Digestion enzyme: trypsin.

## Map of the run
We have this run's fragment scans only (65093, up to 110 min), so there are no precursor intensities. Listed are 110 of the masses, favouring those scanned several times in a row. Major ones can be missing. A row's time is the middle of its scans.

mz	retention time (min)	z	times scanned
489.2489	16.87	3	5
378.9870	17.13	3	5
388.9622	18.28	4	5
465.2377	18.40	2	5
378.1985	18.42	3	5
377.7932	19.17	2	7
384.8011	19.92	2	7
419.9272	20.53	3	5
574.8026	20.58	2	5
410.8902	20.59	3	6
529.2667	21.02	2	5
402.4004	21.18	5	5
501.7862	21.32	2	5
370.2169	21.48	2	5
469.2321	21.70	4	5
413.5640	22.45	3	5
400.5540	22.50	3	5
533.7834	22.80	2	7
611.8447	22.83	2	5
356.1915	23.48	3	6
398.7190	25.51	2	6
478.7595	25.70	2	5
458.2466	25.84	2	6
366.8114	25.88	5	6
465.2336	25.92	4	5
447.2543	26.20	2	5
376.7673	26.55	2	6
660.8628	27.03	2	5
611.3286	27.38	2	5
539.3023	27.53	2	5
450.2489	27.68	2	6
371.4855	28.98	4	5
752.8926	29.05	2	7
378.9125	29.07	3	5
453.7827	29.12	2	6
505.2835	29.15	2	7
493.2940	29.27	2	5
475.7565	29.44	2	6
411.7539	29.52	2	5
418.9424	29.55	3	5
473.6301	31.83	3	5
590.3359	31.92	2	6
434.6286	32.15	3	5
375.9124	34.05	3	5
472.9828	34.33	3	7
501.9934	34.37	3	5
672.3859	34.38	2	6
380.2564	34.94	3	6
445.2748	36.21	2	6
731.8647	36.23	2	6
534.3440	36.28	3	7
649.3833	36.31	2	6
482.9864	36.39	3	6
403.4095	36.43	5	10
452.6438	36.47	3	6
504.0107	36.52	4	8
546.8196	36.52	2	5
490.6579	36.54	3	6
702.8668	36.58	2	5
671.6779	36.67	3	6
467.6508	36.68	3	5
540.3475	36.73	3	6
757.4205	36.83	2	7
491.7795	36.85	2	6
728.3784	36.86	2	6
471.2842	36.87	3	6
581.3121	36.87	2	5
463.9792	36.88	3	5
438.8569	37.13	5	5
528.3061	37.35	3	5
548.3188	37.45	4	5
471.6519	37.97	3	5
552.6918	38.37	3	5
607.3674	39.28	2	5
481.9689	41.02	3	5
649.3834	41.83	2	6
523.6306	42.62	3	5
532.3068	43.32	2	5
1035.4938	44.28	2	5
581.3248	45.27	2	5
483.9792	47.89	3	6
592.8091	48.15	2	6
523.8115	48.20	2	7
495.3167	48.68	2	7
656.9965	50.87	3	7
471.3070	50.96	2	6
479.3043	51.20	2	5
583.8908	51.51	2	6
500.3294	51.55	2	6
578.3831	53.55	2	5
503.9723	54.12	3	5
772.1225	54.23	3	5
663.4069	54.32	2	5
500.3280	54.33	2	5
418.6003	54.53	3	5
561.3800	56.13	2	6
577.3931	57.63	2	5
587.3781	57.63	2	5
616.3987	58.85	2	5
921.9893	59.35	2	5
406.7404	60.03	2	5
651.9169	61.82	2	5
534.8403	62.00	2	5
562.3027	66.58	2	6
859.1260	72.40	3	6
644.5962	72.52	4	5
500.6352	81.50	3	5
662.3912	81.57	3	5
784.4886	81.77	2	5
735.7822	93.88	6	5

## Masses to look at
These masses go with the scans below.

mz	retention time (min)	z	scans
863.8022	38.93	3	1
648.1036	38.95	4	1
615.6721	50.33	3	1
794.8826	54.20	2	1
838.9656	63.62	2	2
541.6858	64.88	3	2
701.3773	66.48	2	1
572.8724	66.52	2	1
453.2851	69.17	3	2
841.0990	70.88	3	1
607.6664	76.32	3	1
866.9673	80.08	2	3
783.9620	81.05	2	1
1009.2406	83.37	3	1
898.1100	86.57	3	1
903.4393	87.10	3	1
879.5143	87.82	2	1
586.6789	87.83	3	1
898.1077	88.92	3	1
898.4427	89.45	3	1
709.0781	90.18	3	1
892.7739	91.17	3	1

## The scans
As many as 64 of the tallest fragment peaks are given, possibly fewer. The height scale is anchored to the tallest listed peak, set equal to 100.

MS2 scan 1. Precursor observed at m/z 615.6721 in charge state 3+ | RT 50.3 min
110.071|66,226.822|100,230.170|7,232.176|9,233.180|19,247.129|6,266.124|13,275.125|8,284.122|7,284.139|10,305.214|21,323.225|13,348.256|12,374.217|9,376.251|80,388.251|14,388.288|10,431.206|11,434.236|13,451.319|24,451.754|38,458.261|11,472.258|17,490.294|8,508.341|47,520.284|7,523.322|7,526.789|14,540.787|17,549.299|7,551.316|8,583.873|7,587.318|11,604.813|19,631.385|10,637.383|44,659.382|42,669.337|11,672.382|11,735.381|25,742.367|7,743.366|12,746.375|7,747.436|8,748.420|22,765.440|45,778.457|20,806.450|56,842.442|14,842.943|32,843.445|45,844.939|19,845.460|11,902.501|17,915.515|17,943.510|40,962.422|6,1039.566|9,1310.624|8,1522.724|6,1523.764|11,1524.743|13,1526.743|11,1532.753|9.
Candidate peptides:
  (tmtpro)-APWFHHQEGK(tmtpro) (0.99)
Peak labels: [(110.071, "Imm-H"), (247.129, "internal HH-CO"), (266.124, "internal HQ"), (275.125, "internal HH"), (284.139, "internal PW"), (305.214, "cleaved tag"), (348.256, "a1+"), (374.217, "y4-H2O++"), (376.251, "b1+"), (431.206, "internal PWF"), (451.319, "y1+"), (451.754, "y5++"), (472.258, "b5++"), (508.341, "y2+"), (520.284, "y6++"), (540.787, "b6++"), (604.813, "b7++"), (631.385, "a3+"), (637.383, "y3+"), (659.382, "b3+"), (669.337, "b8++"), (735.381, "y9++"), (747.436, "y4-H2O+"), (748.420, "y4-NH3+"), (765.440, "y4+"), (778.457, "a4+"), (806.450, "b4+"), (902.501, "y5+"), (915.515, "a5+"), (943.510, "b5+"), (1039.566, "y6+")]

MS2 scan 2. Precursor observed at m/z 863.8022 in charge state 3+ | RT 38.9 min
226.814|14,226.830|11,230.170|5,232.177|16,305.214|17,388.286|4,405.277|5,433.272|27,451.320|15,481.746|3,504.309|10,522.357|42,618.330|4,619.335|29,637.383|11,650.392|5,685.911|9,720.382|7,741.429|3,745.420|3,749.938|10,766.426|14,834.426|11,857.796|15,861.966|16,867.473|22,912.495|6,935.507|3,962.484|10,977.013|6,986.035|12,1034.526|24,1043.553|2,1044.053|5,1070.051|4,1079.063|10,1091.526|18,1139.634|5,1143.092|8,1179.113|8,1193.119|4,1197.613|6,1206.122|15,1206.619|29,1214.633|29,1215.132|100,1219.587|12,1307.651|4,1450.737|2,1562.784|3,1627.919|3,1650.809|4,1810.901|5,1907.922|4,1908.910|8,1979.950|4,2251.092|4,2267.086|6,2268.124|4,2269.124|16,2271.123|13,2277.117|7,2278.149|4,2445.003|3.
Candidate peptides:
  (tmtpro)-QADTNQEQAK(tmtpro)TEDAK(tmtpro) (0.99)
Peak labels: [(305.214, "cleaved tag"), (405.277, "a1+"), (433.272, "b1+"), (451.320, "y1+"), (504.309, "b2+"), (522.357, "y2+"), (619.335, "b3+"), (637.383, "y3+"), (650.392, "y6++"), (685.911, "y7++"), (720.382, "b4+"), (741.429, "y8-NH3++"), (749.938, "y8++"), (766.426, "y4+"), (834.426, "b5+"), (857.796, "parent-H2O+++"), (861.966, "b10++"), (867.473, "y5+"), (912.495, "b11++"), (935.507, "y11++"), (962.484, "b6+"), (977.013, "b12++"), (986.035, "y12++"), (1034.526, "b13++"), (1043.553, "y13++"), (1044.053, "y13++ iso1"), (1070.051, "b14++"), (1079.063, "y14++"), (1091.526, "b7+"), (1219.587, "b8+"), (1627.919, "y9+")]

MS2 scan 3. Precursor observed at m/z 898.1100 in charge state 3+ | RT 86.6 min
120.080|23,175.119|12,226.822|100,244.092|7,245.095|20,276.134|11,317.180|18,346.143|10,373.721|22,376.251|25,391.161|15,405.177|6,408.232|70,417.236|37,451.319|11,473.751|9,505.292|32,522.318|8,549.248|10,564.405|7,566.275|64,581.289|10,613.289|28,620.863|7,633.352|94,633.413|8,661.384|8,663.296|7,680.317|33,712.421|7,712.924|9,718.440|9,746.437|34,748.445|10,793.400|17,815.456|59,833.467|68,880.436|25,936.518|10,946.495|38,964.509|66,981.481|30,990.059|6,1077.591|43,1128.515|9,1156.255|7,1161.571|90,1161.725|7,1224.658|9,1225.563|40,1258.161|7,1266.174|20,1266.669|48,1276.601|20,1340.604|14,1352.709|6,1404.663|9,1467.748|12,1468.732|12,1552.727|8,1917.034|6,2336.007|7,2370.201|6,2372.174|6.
Candidate peptides:
  (tmtpro)-AEQISMIFQDPM(ox)TSLNPYMR (0.99)
Peak labels: [(120.080, "Imm-F"), (175.119, "y1+"), (244.092, "internal QD"), (245.095, "internal PM(ox)"), (276.134, "internal FQ"), (346.143, "internal PM(ox)T"), (376.251, "b1+"), (391.161, "internal FQD"), (505.292, "b2+"), (549.248, "y4-NH3+"), (566.275, "y4+"), (581.289, "y10-CH4SO++"), (613.289, "y10++"), (633.352, "b3+"), (663.296, "y5-NH3+"), (680.317, "y5+"), (718.440, "a4+"), (746.437, "b4+"), (793.400, "y6+"), (815.456, "b5-H2O+"), (833.467, "b5+"), (880.436, "y7+"), (936.518, "a6+"), (946.495, "b6-H2O+"), (964.509, "b6+"), (981.481, "y8+"), (1077.591, "b7+"), (1128.515, "y9+"), (1161.571, "y10-CH4SO+"), (1224.658, "b8+"), (1225.563, "y10+"), (1276.601, "y11-CH4SO+"), (1340.604, "y11+"), (1352.709, "b9+"), (1404.663, "y12-CH4SO+"), (1467.748, "b10+")]

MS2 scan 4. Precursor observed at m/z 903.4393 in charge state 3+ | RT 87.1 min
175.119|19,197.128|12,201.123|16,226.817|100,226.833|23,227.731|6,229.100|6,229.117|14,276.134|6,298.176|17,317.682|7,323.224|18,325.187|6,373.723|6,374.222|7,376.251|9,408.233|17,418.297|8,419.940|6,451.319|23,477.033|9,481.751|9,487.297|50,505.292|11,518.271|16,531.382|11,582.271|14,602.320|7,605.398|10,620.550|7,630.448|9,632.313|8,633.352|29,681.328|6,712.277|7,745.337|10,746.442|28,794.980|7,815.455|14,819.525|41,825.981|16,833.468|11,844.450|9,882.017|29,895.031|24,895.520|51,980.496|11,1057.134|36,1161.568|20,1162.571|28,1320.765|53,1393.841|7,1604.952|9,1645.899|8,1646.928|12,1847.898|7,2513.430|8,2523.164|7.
Compared with scan 3, this peptide measures about 15.99 Da heavier. Shared peaks include that scan's b1+, b2+, b3+, b4+, b5+ and y1+. Shifted by that mass: scan 3's b6+ to 980.496, y4+ to 582.271.
Candidate peptides:
  (tmtpro)-AEQISM(ox)IFQDPMTSLNPYM(ox)R (0.80)
  (tmtpro)-AEQISMIFQDPM(ox)TSLNPYM(ox)R (0.05)
Peak labels under the best match: [(175.119, "y1+"), (376.251, "b1+"), (505.292, "b2+"), (518.271, "y4-CH4SO+"), (582.271, "y4+"), (632.313, "y5-CH4SO+"), (633.352, "b3+"), (746.442, "b4+"), (815.455, "b5-H2O+"), (833.468, "b5+"), (980.496, "b6+"), (1161.568, "y10-CH4SO+"), (1162.571, "y10-CH4SO+ iso1")]

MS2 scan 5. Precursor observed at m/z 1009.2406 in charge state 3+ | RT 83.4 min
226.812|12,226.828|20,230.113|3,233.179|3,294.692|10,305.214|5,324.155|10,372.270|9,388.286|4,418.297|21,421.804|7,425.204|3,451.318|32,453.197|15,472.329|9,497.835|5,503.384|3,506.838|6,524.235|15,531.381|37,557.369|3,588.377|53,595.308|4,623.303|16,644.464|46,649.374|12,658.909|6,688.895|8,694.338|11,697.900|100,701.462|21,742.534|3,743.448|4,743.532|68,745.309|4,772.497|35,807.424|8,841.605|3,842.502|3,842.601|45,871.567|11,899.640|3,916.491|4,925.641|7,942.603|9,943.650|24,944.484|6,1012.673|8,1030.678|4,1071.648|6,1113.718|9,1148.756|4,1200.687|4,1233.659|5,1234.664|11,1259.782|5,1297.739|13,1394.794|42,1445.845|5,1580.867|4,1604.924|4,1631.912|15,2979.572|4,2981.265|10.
Candidate peptides:
  (tmtpro)-LLIVVTSTQGEGEPPEEAVALHK(tmtpro) (0.99)
Peak labels: [(230.113, "internal TQ"), (294.692, "y2++"), (305.214, "cleaved tag"), (324.155, "internal EPP"), (418.297, "b1+"), (451.318, "y1+"), (453.197, "internal EPPE"), (503.384, "a2+"), (524.235, "internal PPEEA"), (531.381, "b2+"), (588.377, "y2+"), (623.303, "internal PPEEAV"), (644.464, "b3+"), (649.374, "y9++"), (688.895, "y10-H2O++"), (697.900, "y10++"), (701.462, "y3+"), (743.532, "b4+"), (772.497, "y4+"), (842.601, "b5+"), (871.567, "y5+"), (925.641, "b6-H2O+"), (942.603, "y6+"), (943.650, "b6+"), (1012.673, "b7-H2O+"), (1030.678, "b7+"), (1071.648, "y7+"), (1113.718, "b8-H2O+"), (1200.687, "y8+"), (1259.782, "b9+"), (1297.739, "y9+"), (1394.794, "y10+"), (1445.845, "b11+"), (1580.867, "y12+"), (1631.912, "b13+")]

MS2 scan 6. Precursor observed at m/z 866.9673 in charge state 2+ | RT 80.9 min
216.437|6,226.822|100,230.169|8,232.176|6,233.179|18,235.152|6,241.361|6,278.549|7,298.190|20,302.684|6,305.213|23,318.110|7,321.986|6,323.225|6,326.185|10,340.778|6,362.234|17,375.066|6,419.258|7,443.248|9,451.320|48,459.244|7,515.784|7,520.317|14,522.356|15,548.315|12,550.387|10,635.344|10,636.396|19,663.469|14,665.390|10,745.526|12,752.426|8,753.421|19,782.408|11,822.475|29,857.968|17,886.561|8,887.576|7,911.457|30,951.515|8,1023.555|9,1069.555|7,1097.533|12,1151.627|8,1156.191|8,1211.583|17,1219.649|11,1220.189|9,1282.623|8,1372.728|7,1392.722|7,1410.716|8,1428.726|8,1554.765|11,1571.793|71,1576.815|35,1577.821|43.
Candidate peptides:
  (tmtpro)-GWSFEWNAK(tmtpro) (0.99)
Peak labels: [(305.213, "cleaved tag"), (362.234, "b1+"), (451.320, "y1+"), (520.317, "a2+"), (522.356, "y2+"), (548.315, "b2+"), (635.344, "b3+"), (636.396, "y3+"), (782.408, "b4+"), (822.475, "y4+"), (857.968, "parent-H2O++"), (911.457, "b5+"), (951.515, "y5+"), (1097.533, "b6+"), (1211.583, "b7+"), (1282.623, "b8+")]

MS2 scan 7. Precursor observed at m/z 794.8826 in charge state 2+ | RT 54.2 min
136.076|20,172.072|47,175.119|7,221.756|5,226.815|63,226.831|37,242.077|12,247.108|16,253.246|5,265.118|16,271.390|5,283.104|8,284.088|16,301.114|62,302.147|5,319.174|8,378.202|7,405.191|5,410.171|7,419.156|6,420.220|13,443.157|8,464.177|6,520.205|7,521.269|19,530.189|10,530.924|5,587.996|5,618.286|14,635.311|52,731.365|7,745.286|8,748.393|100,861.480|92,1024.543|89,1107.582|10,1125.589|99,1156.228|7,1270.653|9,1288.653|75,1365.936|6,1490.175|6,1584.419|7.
Candidate peptides:
  NGEYTYIINTTSGR (0.99)
Peak labels: [(136.076, "Imm-Y"), (172.072, "b2+"), (175.119, "y1+"), (247.108, "internal YT-H2O"), (265.118, "internal YT"), (283.104, "b3-H2O+"), (284.088, "b3-NH3+"), (301.114, "b3+"), (302.147, "y3-NH3+"), (319.174, "y3+"), (378.202, "internal TYI"), (420.220, "y4+"), (464.177, "b4+"), (521.269, "y5+"), (618.286, "y6-NH3+"), (635.311, "y6+"), (731.365, "y7-NH3+"), (748.393, "y7+"), (861.480, "y8+"), (1024.543, "y9+"), (1107.582, "y10-H2O+"), (1125.589, "y10+"), (1270.653, "y11-H2O+"), (1288.653, "y11+")]

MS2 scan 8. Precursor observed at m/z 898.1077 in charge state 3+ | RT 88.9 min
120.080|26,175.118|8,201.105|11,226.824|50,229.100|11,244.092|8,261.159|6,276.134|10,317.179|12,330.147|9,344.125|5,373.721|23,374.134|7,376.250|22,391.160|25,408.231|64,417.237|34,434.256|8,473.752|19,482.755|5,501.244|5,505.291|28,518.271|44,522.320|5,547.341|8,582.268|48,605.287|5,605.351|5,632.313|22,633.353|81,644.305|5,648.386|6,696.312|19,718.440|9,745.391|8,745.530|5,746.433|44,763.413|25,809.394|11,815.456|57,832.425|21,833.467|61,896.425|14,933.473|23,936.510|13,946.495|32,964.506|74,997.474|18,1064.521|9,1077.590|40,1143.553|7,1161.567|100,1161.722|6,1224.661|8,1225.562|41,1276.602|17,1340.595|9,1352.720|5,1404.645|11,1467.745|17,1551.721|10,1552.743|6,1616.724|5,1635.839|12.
Same precursor as scan 3, but 2 min later. A modification may sit on another residue here, which would move the fragments between the two sites. Shared peaks include that scan's b6+, b7+, b8+, b9+, b10+, y1+, y10+ and y11+.
Candidate peptides:
  (tmtpro)-AEQISMIFQDPMTSLNPYM(ox)R (0.99)
Peak labels: [(120.080, "Imm-F"), (175.118, "y1+"), (201.105, "internal PM-CO"), (229.100, "internal PM"), (244.092, "internal QD"), (261.159, "internal IF"), (276.134, "internal FQ"), (330.147, "internal PMT"), (344.125, "internal DPM"), (376.250, "b1+"), (391.160, "internal FQD"), (505.291, "b2+"), (518.271, "y4-CH4SO+"), (582.268, "y4+"), (605.351, "a3+"), (632.313, "y5-CH4SO+"), (633.353, "b3+"), (644.305, "internal PMTSLN"), (696.312, "y5+"), (718.440, "a4+"), (746.433, "b4+"), (809.394, "y6+"), (815.456, "b5-H2O+"), (832.425, "y7-CH4SO+"), (833.467, "b5+"), (896.425, "y7+"), (933.473, "y8-CH4SO+"), (936.510, "a6+"), (946.495, "b6-H2O+"), (964.506, "b6+"), (997.474, "y8+"), (1064.521, "y9-CH4SO+"), (1077.590, "b7+"), (1161.567, "y10-CH4SO+"), (1224.661, "b8+"), (1225.562, "y10+"), (1276.602, "y11-CH4SO+"), (1340.595, "y11+"), (1352.720, "b9+"), (1404.645, "y12-CH4SO+"), (1467.745, "b10+"), (1551.721, "y13-CH4SO+")]

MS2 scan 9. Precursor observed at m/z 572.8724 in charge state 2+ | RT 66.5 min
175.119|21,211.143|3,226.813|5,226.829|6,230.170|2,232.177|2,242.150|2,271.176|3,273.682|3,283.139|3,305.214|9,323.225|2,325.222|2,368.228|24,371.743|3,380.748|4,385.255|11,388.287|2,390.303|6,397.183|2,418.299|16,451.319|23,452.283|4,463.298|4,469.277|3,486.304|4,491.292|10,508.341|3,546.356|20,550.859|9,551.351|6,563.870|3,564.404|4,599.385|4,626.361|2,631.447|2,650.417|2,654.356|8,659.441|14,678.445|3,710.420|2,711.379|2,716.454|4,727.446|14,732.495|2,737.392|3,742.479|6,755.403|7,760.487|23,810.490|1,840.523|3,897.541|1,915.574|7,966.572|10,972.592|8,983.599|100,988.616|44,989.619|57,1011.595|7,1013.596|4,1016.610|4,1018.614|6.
Candidate peptides:
  (tmtpro)-IQLTPLR (0.95)
Peak labels: [(175.119, "y1+"), (271.176, "y2-NH3+"), (305.214, "cleaved tag"), (368.228, "y3-NH3+"), (385.255, "y3+"), (390.303, "a1+"), (418.299, "b1+"), (469.277, "y4-NH3+"), (486.304, "y4+"), (546.356, "b2+"), (563.870, "parent-H2O++"), (599.385, "y5+"), (631.447, "a3+"), (659.441, "b3+"), (710.420, "y6-NH3+"), (727.446, "y6+"), (732.495, "a4+"), (742.479, "b4-H2O+"), (760.487, "b4+")]

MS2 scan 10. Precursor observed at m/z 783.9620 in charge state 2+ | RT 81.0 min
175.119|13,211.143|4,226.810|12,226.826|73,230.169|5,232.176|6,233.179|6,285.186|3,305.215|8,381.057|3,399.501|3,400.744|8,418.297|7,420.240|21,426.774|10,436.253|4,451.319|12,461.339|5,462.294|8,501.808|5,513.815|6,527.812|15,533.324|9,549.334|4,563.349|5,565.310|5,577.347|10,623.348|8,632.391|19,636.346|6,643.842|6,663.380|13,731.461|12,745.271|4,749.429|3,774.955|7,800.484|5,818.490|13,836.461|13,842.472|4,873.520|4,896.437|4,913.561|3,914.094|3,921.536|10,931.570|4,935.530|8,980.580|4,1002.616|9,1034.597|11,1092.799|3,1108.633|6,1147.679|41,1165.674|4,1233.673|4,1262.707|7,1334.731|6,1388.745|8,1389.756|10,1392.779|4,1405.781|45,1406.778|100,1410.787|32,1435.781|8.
Candidate peptides:
  (tmtpro)-DLVVSLAYQVR (0.99)
Peak labels: [(175.119, "y1+"), (305.215, "cleaved tag"), (420.240, "b1+"), (533.324, "b2+"), (565.310, "y4+"), (632.391, "b3+"), (636.346, "y5+"), (731.461, "b4+"), (749.429, "y6+"), (774.955, "parent-H2O++"), (800.484, "b5-H2O+"), (818.490, "b5+"), (836.461, "y7+"), (913.561, "b6-H2O+"), (931.570, "b6+"), (935.530, "y8+"), (1002.616, "b7+"), (1034.597, "y9+"), (1147.679, "y10+"), (1165.674, "b8+")]

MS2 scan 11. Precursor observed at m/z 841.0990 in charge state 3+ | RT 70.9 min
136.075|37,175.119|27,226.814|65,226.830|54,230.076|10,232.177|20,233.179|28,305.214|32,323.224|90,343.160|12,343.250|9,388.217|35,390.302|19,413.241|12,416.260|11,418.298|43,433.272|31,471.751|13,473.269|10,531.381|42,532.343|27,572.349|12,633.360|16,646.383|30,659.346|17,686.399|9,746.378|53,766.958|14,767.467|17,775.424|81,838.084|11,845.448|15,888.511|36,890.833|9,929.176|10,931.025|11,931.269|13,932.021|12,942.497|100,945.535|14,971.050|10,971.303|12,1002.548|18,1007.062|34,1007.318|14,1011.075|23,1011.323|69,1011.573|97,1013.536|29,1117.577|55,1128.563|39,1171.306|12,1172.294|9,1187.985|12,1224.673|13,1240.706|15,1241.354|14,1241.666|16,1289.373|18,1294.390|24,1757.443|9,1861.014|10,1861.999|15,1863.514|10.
Candidate peptides:
  (tmtpro)-QVNELGGDYLDAPVSGGEIGAR (0.99)
Peak labels: [(136.075, "Imm-Y"), (175.119, "y1+"), (230.076, "internal GGD"), (305.214, "cleaved tag"), (343.160, "internal VNE"), (416.260, "y4+"), (433.272, "b1+"), (471.751, "y10++"), (532.343, "b2+"), (646.383, "b3+"), (659.346, "y7+"), (746.378, "y8+"), (775.424, "b4+"), (845.448, "y9+"), (888.511, "b5+"), (942.497, "y10+"), (945.535, "b6+"), (1002.548, "b7+"), (1013.536, "y11+"), (1117.577, "b8+"), (1128.563, "y12+")]

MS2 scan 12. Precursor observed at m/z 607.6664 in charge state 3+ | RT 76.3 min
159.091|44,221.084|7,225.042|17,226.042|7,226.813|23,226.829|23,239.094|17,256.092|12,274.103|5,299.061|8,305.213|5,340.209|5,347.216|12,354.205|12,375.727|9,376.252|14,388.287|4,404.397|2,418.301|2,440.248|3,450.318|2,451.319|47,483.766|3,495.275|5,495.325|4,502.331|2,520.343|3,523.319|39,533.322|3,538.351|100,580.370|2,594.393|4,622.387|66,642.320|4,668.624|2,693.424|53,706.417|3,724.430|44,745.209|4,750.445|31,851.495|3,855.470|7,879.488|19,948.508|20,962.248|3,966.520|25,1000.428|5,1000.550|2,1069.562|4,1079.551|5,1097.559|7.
Candidate peptides:
  (tmtpro)-AFVAGESMWSK(tmtpro) (0.99)
Peak labels: [(159.091, "Imm-W"), (256.092, "internal GES-H2O"), (274.103, "internal GES"), (305.213, "cleaved tag"), (354.205, "y3-NH3++"), (376.252, "b1+"), (451.319, "y1+"), (495.325, "a2+"), (520.343, "y2-H2O+"), (523.319, "b2+"), (538.351, "y2+"), (594.393, "a3+"), (622.387, "b3+"), (693.424, "b4+"), (706.417, "y3-H2O+"), (724.430, "y3+"), (750.445, "b5+"), (851.495, "a6+"), (855.470, "y4+"), (879.488, "b6+"), (948.508, "b7-H2O+"), (966.520, "b7+"), (1069.562, "a8+"), (1079.551, "b8-H2O+"), (1097.559, "b8+")]

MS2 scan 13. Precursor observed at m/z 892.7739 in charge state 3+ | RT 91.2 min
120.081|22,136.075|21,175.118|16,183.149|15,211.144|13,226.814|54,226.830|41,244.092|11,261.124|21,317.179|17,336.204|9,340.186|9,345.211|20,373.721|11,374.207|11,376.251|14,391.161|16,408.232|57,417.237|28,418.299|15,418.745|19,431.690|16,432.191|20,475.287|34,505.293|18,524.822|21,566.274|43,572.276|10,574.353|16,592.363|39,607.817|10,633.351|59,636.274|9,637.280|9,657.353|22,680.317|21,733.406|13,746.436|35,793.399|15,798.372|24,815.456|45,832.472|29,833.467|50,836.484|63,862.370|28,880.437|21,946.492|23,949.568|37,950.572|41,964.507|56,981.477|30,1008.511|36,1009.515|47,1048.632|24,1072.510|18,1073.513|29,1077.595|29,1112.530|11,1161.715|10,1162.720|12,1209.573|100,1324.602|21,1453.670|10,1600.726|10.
Against scan 8, this peptide measures about 16.00 Da lighter. The peaks in common include scan 8's b1+, b2+, b3+, b4+, b5+, b6+, b7+ and y1+. Moved by the same mass: that scan's y4+ to 566.274, y5+ to 680.317, y6+ to 793.399, y7+ to 880.437, y8+ to 981.477.
Candidate peptides:
  (tmtpro)-AEQISMIFQDPMTSLNPYMR (0.99)
Peak labels: [(120.081, "Imm-F"), (136.075, "Imm-Y"), (175.118, "y1+"), (376.251, "b1+"), (391.161, "internal FQD"), (505.293, "b2+"), (566.274, "y4+"), (633.351, "b3+"), (680.317, "y5+"), (746.436, "b4+"), (793.399, "y6+"), (815.456, "b5-H2O+"), (833.467, "b5+"), (880.437, "y7+"), (946.492, "b6-H2O+"), (964.507, "b6+"), (981.477, "y8+"), (1077.595, "b7+"), (1112.530, "y9+"), (1209.573, "y10+"), (1324.602, "y11+")]
Looks chimeric with: (tmtpro)-LSSPFLVLATQNPLEQEGTYPLPEAQM(ox)DR [z=4] - b3+ 592.363, y5+ 636.274, b5+ 836.484, y7+ 862.370, b6+ 949.568, b7+ 1048.632, y9+ 1072.510, b8+ 1161.715

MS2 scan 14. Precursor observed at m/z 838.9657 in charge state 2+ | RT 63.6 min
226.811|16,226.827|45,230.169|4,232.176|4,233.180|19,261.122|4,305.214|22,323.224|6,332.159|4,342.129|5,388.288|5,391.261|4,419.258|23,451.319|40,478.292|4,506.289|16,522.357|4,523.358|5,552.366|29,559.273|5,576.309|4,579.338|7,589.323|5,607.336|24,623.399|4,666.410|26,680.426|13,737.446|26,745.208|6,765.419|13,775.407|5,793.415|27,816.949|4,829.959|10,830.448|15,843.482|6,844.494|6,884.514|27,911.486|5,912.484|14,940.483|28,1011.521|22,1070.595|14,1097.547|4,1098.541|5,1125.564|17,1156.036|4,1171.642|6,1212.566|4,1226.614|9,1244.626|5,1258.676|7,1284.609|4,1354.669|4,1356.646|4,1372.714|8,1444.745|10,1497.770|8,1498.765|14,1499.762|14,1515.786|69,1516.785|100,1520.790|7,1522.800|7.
Candidate peptides:
  (tmtpro)-NSTWFANTK(tmtpro) (0.99)
Peak labels: [(305.214, "cleaved tag"), (391.261, "a1+"), (419.258, "b1+"), (451.319, "y1+"), (478.292, "a2+"), (506.289, "b2+"), (552.366, "y2+"), (579.338, "a3+"), (589.323, "b3-H2O+"), (607.336, "b3+"), (666.410, "y3+"), (737.446, "y4+"), (765.419, "a4+"), (775.407, "b4-H2O+"), (793.415, "b4+"), (829.959, "parent-H2O++"), (830.448, "parent-NH3++"), (884.514, "y5+"), (912.484, "a5+"), (940.483, "b5+"), (1011.521, "b6+"), (1070.595, "y6+"), (1125.564, "b7+"), (1171.642, "y7+"), (1226.614, "b8+"), (1258.676, "y8+")]

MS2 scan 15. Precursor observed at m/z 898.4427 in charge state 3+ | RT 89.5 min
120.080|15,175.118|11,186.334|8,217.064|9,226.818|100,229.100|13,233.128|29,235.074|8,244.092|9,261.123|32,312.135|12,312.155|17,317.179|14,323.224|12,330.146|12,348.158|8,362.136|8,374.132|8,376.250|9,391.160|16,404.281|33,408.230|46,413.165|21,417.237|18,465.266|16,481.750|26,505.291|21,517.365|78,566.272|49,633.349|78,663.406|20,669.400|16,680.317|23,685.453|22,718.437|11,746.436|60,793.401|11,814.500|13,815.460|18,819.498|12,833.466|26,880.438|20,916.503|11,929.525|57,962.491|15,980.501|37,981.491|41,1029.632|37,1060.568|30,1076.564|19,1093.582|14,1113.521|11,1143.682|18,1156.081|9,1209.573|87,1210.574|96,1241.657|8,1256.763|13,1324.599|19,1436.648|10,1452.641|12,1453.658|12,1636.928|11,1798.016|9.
Candidate peptides:
  (tmtpro)-AEQISM(ox)IFQDPMTSLNPYMR with an M+1 precursor (0.99)
Peak labels: [(120.080, "Imm-F"), (175.118, "y1+"), (312.135, "internal PMT-H2O"), (330.146, "internal PMT"), (348.158, "internal ISM(ox)"), (376.250, "b1+"), (391.160, "internal FQD"), (505.291, "b2+"), (566.272, "y4+"), (633.349, "b3+"), (680.317, "y5+"), (718.437, "a4+"), (746.436, "b4+"), (793.401, "y6+"), (815.460, "b5-H2O+"), (833.466, "b5+"), (880.438, "y7+"), (916.503, "b6-CH4SO+"), (962.491, "b6-H2O+"), (980.501, "b6+"), (981.491, "y8+"), (1076.564, "b7-NH3+"), (1093.582, "b7+"), (1209.573, "y10+"), (1210.574, "y10+ iso1"), (1324.599, "y11+"), (1452.641, "y12+")]

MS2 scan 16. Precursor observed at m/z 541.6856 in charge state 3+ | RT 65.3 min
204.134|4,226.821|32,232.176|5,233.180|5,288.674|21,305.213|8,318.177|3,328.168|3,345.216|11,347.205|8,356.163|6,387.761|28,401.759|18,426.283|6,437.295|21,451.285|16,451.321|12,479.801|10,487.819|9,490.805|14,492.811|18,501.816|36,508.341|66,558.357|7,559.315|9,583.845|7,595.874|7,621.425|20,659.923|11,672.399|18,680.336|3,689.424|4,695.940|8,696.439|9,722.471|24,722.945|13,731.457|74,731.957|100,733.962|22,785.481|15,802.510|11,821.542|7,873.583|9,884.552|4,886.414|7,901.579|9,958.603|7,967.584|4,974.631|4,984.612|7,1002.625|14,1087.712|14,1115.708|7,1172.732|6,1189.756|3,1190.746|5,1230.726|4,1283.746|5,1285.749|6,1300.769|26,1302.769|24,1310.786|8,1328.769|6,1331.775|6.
Candidate peptides:
  (tmtpro)-RDLIVTIGK(tmtpro) (0.99)
Peak labels: [(288.674, "b2++"), (305.213, "cleaved tag"), (345.216, "b3++"), (401.759, "b4++"), (451.321, "y1+"), (492.811, "b6-H2O++"), (501.816, "b6++"), (508.341, "y2+"), (558.357, "b7++"), (559.315, "b2-NH3+"), (621.425, "y3+"), (672.399, "b3-NH3+"), (689.424, "b3+"), (722.471, "y4+"), (785.481, "b4-NH3+"), (802.510, "b4+"), (821.542, "y5+"), (873.583, "a5+"), (884.552, "b5-NH3+"), (901.579, "b5+"), (974.631, "a6+"), (984.612, "b6-H2O+"), (1002.625, "b6+"), (1087.712, "a7+"), (1115.708, "b7+"), (1172.732, "b8+")]

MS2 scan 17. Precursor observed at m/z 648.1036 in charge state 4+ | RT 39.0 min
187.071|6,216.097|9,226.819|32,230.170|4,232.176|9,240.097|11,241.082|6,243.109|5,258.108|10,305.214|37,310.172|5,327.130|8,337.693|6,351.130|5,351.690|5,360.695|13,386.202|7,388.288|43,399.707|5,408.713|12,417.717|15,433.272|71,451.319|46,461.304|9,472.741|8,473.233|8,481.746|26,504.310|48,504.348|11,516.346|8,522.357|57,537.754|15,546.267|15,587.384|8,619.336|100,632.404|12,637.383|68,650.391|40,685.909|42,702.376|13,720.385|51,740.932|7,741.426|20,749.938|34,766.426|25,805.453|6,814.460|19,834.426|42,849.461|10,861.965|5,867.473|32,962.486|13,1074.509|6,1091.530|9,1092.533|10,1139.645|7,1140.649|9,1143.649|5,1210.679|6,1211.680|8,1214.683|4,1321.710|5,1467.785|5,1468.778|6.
Same neutral mass as scan 2, at another charge and at about the same time. Shared peaks include scan 2's y1+, y2+, y3+, y4+, y5+, y6++, y7++ and y8++.
Candidate peptides:
  (tmtpro)-QADTNQEQAK(tmtpro)TEDAK(tmtpro) (0.99)
Peak labels: [(187.071, "internal AD"), (216.097, "internal TN"), (240.097, "internal QE-H2O"), (243.109, "internal NQ"), (258.108, "internal QE"), (305.214, "cleaved tag"), (433.272, "b1+"), (451.319, "y1+"), (504.310, "b2+"), (504.348, "y2-H2O+"), (522.357, "y2+"), (619.336, "b3+"), (632.404, "internal QAK(tmtpro)"), (637.383, "y3+"), (650.391, "y6++"), (685.909, "y7++"), (702.376, "b4-H2O+"), (720.385, "b4+"), (740.932, "y8-H2O++"), (741.426, "y8-NH3++"), (749.938, "y8++"), (766.426, "y4+"), (805.453, "y9-H2O++"), (814.460, "y9++"), (834.426, "b5+"), (849.461, "y5-H2O+"), (861.965, "b10++"), (867.473, "y5+"), (962.486, "b6+"), (1074.509, "b7-NH3+"), (1091.530, "b7+"), (1092.533, "b7+ iso1")]

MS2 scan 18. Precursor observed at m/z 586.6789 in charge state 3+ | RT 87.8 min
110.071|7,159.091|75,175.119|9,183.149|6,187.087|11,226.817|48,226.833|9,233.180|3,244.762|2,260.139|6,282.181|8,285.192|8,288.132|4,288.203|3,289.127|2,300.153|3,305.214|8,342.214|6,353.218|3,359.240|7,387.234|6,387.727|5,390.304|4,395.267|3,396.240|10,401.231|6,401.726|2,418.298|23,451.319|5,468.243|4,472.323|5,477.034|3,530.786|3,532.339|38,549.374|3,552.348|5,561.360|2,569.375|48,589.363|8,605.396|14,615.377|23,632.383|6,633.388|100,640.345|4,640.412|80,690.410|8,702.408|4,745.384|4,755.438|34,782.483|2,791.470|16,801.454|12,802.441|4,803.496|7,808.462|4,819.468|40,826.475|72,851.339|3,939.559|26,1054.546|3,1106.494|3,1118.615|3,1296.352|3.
Candidate peptides:
  (tmtpro)-LNTWIADAPIALR (0.99)
Peak labels: [(159.091, "Imm-W"), (175.119, "y1+"), (260.139, "internal TW-CO"), (282.181, "internal API"), (285.192, "y5++"), (288.132, "internal TW"), (288.203, "y2+"), (300.153, "internal IAD"), (305.214, "cleaved tag"), (342.214, "y3-NH3+"), (353.218, "internal APIA"), (359.240, "y3+"), (390.304, "a1+"), (395.267, "internal PIAL"), (418.298, "b1+"), (472.323, "y4+"), (532.339, "b2+"), (552.348, "y5-NH3+"), (569.375, "y5+"), (605.396, "a3+"), (615.377, "b3-H2O+"), (633.388, "b3+"), (640.412, "y6+"), (755.438, "y7+"), (791.470, "a4+"), (801.454, "b4-H2O+"), (802.441, "b4-NH3+"), (808.462, "y8-H2O+"), (819.468, "b4+"), (826.475, "y8+"), (939.559, "y9+"), (1118.615, "b7+")]

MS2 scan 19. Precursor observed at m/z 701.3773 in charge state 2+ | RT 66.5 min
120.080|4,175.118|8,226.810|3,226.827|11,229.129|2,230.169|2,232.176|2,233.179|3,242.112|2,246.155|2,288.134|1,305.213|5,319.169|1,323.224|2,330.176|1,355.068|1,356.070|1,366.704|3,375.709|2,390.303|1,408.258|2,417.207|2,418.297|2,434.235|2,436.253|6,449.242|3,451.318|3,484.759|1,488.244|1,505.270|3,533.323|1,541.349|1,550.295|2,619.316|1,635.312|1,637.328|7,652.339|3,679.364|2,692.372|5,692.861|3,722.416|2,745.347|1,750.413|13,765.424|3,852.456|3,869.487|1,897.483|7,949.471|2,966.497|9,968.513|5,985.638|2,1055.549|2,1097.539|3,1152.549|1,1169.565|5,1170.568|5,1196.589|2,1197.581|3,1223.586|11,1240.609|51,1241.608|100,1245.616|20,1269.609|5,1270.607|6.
Candidate peptides:
  (tmtpro)-MNSLFASTAR (0.99)
Peak labels: [(120.080, "Imm-F"), (175.118, "y1+"), (229.129, "y2-NH3+"), (246.155, "y2+"), (305.213, "cleaved tag"), (330.176, "y3-NH3+"), (408.258, "a1+"), (417.207, "y4-NH3+"), (434.235, "y4+"), (436.253, "b1+"), (488.244, "y5-NH3+"), (505.270, "y5+"), (550.295, "b2+"), (619.316, "b3-H2O+"), (635.312, "y6-NH3+"), (637.328, "b3+"), (652.339, "y6+"), (692.372, "parent-H2O++"), (692.861, "parent-NH3++"), (722.416, "a4+"), (750.413, "b4+"), (765.424, "y7+"), (852.456, "y8+"), (869.487, "a5+"), (897.483, "b5+"), (949.471, "y9-NH3+"), (966.497, "y9+"), (968.513, "b6+"), (1055.549, "b7+")]

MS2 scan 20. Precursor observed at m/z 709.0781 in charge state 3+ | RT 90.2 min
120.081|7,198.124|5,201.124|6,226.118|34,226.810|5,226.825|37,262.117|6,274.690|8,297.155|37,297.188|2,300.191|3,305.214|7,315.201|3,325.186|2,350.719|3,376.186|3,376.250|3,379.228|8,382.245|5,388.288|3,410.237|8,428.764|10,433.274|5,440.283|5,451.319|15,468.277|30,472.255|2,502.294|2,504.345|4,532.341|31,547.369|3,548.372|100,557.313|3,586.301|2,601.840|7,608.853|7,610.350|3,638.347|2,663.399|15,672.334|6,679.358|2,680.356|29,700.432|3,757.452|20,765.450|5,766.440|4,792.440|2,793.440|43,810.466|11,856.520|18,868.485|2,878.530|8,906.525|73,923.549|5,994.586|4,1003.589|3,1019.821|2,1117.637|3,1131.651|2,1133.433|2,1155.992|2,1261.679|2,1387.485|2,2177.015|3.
Candidate peptides:
  (tmtpro)-YPDLLPQALFDPK(tmtpro) (0.99)
Peak labels: [(120.081, "Imm-F"), (198.124, "internal PQ-CO"), (226.118, "internal PQ"), (274.690, "y2++"), (297.155, "internal PQA"), (305.214, "cleaved tag"), (376.186, "internal LFD"), (410.237, "internal LPQA"), (440.283, "a1+"), (451.319, "y1+"), (468.277, "b1+"), (548.372, "y2+"), (601.840, "y8-NH3++"), (610.350, "y8++"), (663.399, "y3+"), (672.334, "internal PQALFD"), (680.356, "b3+"), (765.450, "a4+"), (793.440, "b4+"), (810.466, "y4+"), (878.530, "a5+"), (906.525, "b5+"), (923.549, "y5+"), (994.586, "y6+")]

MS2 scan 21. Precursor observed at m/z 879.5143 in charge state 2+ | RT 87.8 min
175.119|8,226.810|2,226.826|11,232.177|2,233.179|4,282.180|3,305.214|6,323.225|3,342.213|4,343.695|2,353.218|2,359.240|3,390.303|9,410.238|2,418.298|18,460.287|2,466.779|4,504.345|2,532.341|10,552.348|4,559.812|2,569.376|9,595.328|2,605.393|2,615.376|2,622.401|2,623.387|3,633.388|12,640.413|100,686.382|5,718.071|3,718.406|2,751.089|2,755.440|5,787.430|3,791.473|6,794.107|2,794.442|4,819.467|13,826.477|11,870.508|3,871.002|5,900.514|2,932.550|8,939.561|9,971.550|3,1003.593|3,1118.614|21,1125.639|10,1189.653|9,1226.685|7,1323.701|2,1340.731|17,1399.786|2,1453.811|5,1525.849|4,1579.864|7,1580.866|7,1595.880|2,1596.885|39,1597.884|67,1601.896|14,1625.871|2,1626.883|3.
Same neutral mass as scan 18, in a different charge state and at about the same time. Shared peaks include that scan's b7+, y1+, y3+, y5+, y6+, y7+, y8+ and y9+.
Candidate peptides:
  (tmtpro)-LNTWIADAPIALR (0.99)
Peak labels: [(175.119, "y1+"), (282.180, "internal API"), (305.214, "cleaved tag"), (342.213, "y3-NH3+"), (353.218, "internal APIA"), (359.240, "y3+"), (390.303, "a1+"), (418.298, "b1+"), (504.345, "a2+"), (532.341, "b2+"), (552.348, "y5-NH3+"), (569.376, "y5+"), (605.393, "a3+"), (615.376, "b3-H2O+"), (623.387, "y6-NH3+"), (633.388, "b3+"), (640.413, "y6+"), (755.440, "y7+"), (791.473, "a4+"), (819.467, "b4+"), (826.477, "y8+"), (870.508, "parent-H2O++"), (871.002, "parent-NH3++"), (932.550, "b5+"), (939.561, "y9+"), (1003.593, "b6+"), (1118.614, "b7+"), (1125.639, "y10+"), (1189.653, "b8+"), (1226.685, "y11+"), (1323.701, "y12-NH3+"), (1340.731, "y12+"), (1399.786, "b10+"), (1453.811, "b11-NH3+")]

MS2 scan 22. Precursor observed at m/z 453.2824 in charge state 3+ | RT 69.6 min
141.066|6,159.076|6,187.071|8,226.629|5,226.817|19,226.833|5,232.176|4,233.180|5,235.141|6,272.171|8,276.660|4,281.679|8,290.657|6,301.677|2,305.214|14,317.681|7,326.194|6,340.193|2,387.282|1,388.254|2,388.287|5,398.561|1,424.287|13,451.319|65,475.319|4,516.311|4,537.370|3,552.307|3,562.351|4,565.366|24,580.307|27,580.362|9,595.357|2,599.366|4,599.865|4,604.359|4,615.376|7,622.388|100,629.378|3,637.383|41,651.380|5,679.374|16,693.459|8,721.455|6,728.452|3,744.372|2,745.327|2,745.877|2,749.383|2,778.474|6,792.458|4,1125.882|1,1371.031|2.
Candidate peptides:
  (tmtpro)-FLGVGEK(tmtpro) (0.95)
Peak labels: [(159.076, "internal GE-CO"), (187.071, "internal GE"), (281.679, "y2-H2O++"), (305.214, "cleaved tag"), (424.287, "a1+"), (451.319, "y1+"), (537.370, "a2+"), (562.351, "y2-H2O+"), (565.366, "b2+"), (580.362, "y2+"), (622.388, "b3+"), (637.383, "y3+"), (693.459, "a4+"), (721.455, "b4+"), (778.474, "b5+")]

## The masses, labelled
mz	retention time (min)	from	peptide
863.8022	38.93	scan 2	(tmtpro)-QADTNQEQAK(tmtpro)TEDAK(tmtpro)
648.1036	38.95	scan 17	(tmtpro)-QADTNQEQAK(tmtpro)TEDAK(tmtpro)
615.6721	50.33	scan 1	(tmtpro)-APWFHHQEGK(tmtpro)
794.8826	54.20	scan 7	NGEYTYIINTTSGR
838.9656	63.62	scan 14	(tmtpro)-NSTWFANTK(tmtpro)
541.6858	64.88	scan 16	(tmtpro)-RDLIVTIGK(tmtpro)
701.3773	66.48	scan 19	(tmtpro)-MNSLFASTAR
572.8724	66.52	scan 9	(tmtpro)-IQLTPLR
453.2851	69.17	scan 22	(tmtpro)-FLGVGEK(tmtpro)
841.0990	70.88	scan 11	(tmtpro)-QVNELGGDYLDAPVSGGEIGAR
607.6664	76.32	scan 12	(tmtpro)-AFVAGESMWSK(tmtpro)
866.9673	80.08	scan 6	(tmtpro)-GWSFEWNAK(tmtpro)
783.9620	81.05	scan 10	(tmtpro)-DLVVSLAYQVR
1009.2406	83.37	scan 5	(tmtpro)-LLIVVTSTQGEGEPPEEAVALHK(tmtpro)
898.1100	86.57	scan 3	(tmtpro)-AEQISMIFQDPM(ox)TSLNPYMR
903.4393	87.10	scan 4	(tmtpro)-AEQISM(ox)IFQDPMTSLNPYM(ox)R (site uncertain)
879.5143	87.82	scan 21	(tmtpro)-LNTWIADAPIALR
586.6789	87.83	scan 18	(tmtpro)-LNTWIADAPIALR
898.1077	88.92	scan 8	(tmtpro)-AEQISMIFQDPMTSLNPYM(ox)R
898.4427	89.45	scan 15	(tmtpro)-AEQISM(ox)IFQDPMTSLNPYMR with an M+1 precursor
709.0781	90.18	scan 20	(tmtpro)-YPDLLPQALFDPK(tmtpro)
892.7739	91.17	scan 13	(tmtpro)-AEQISMIFQDPMTSLNPYMR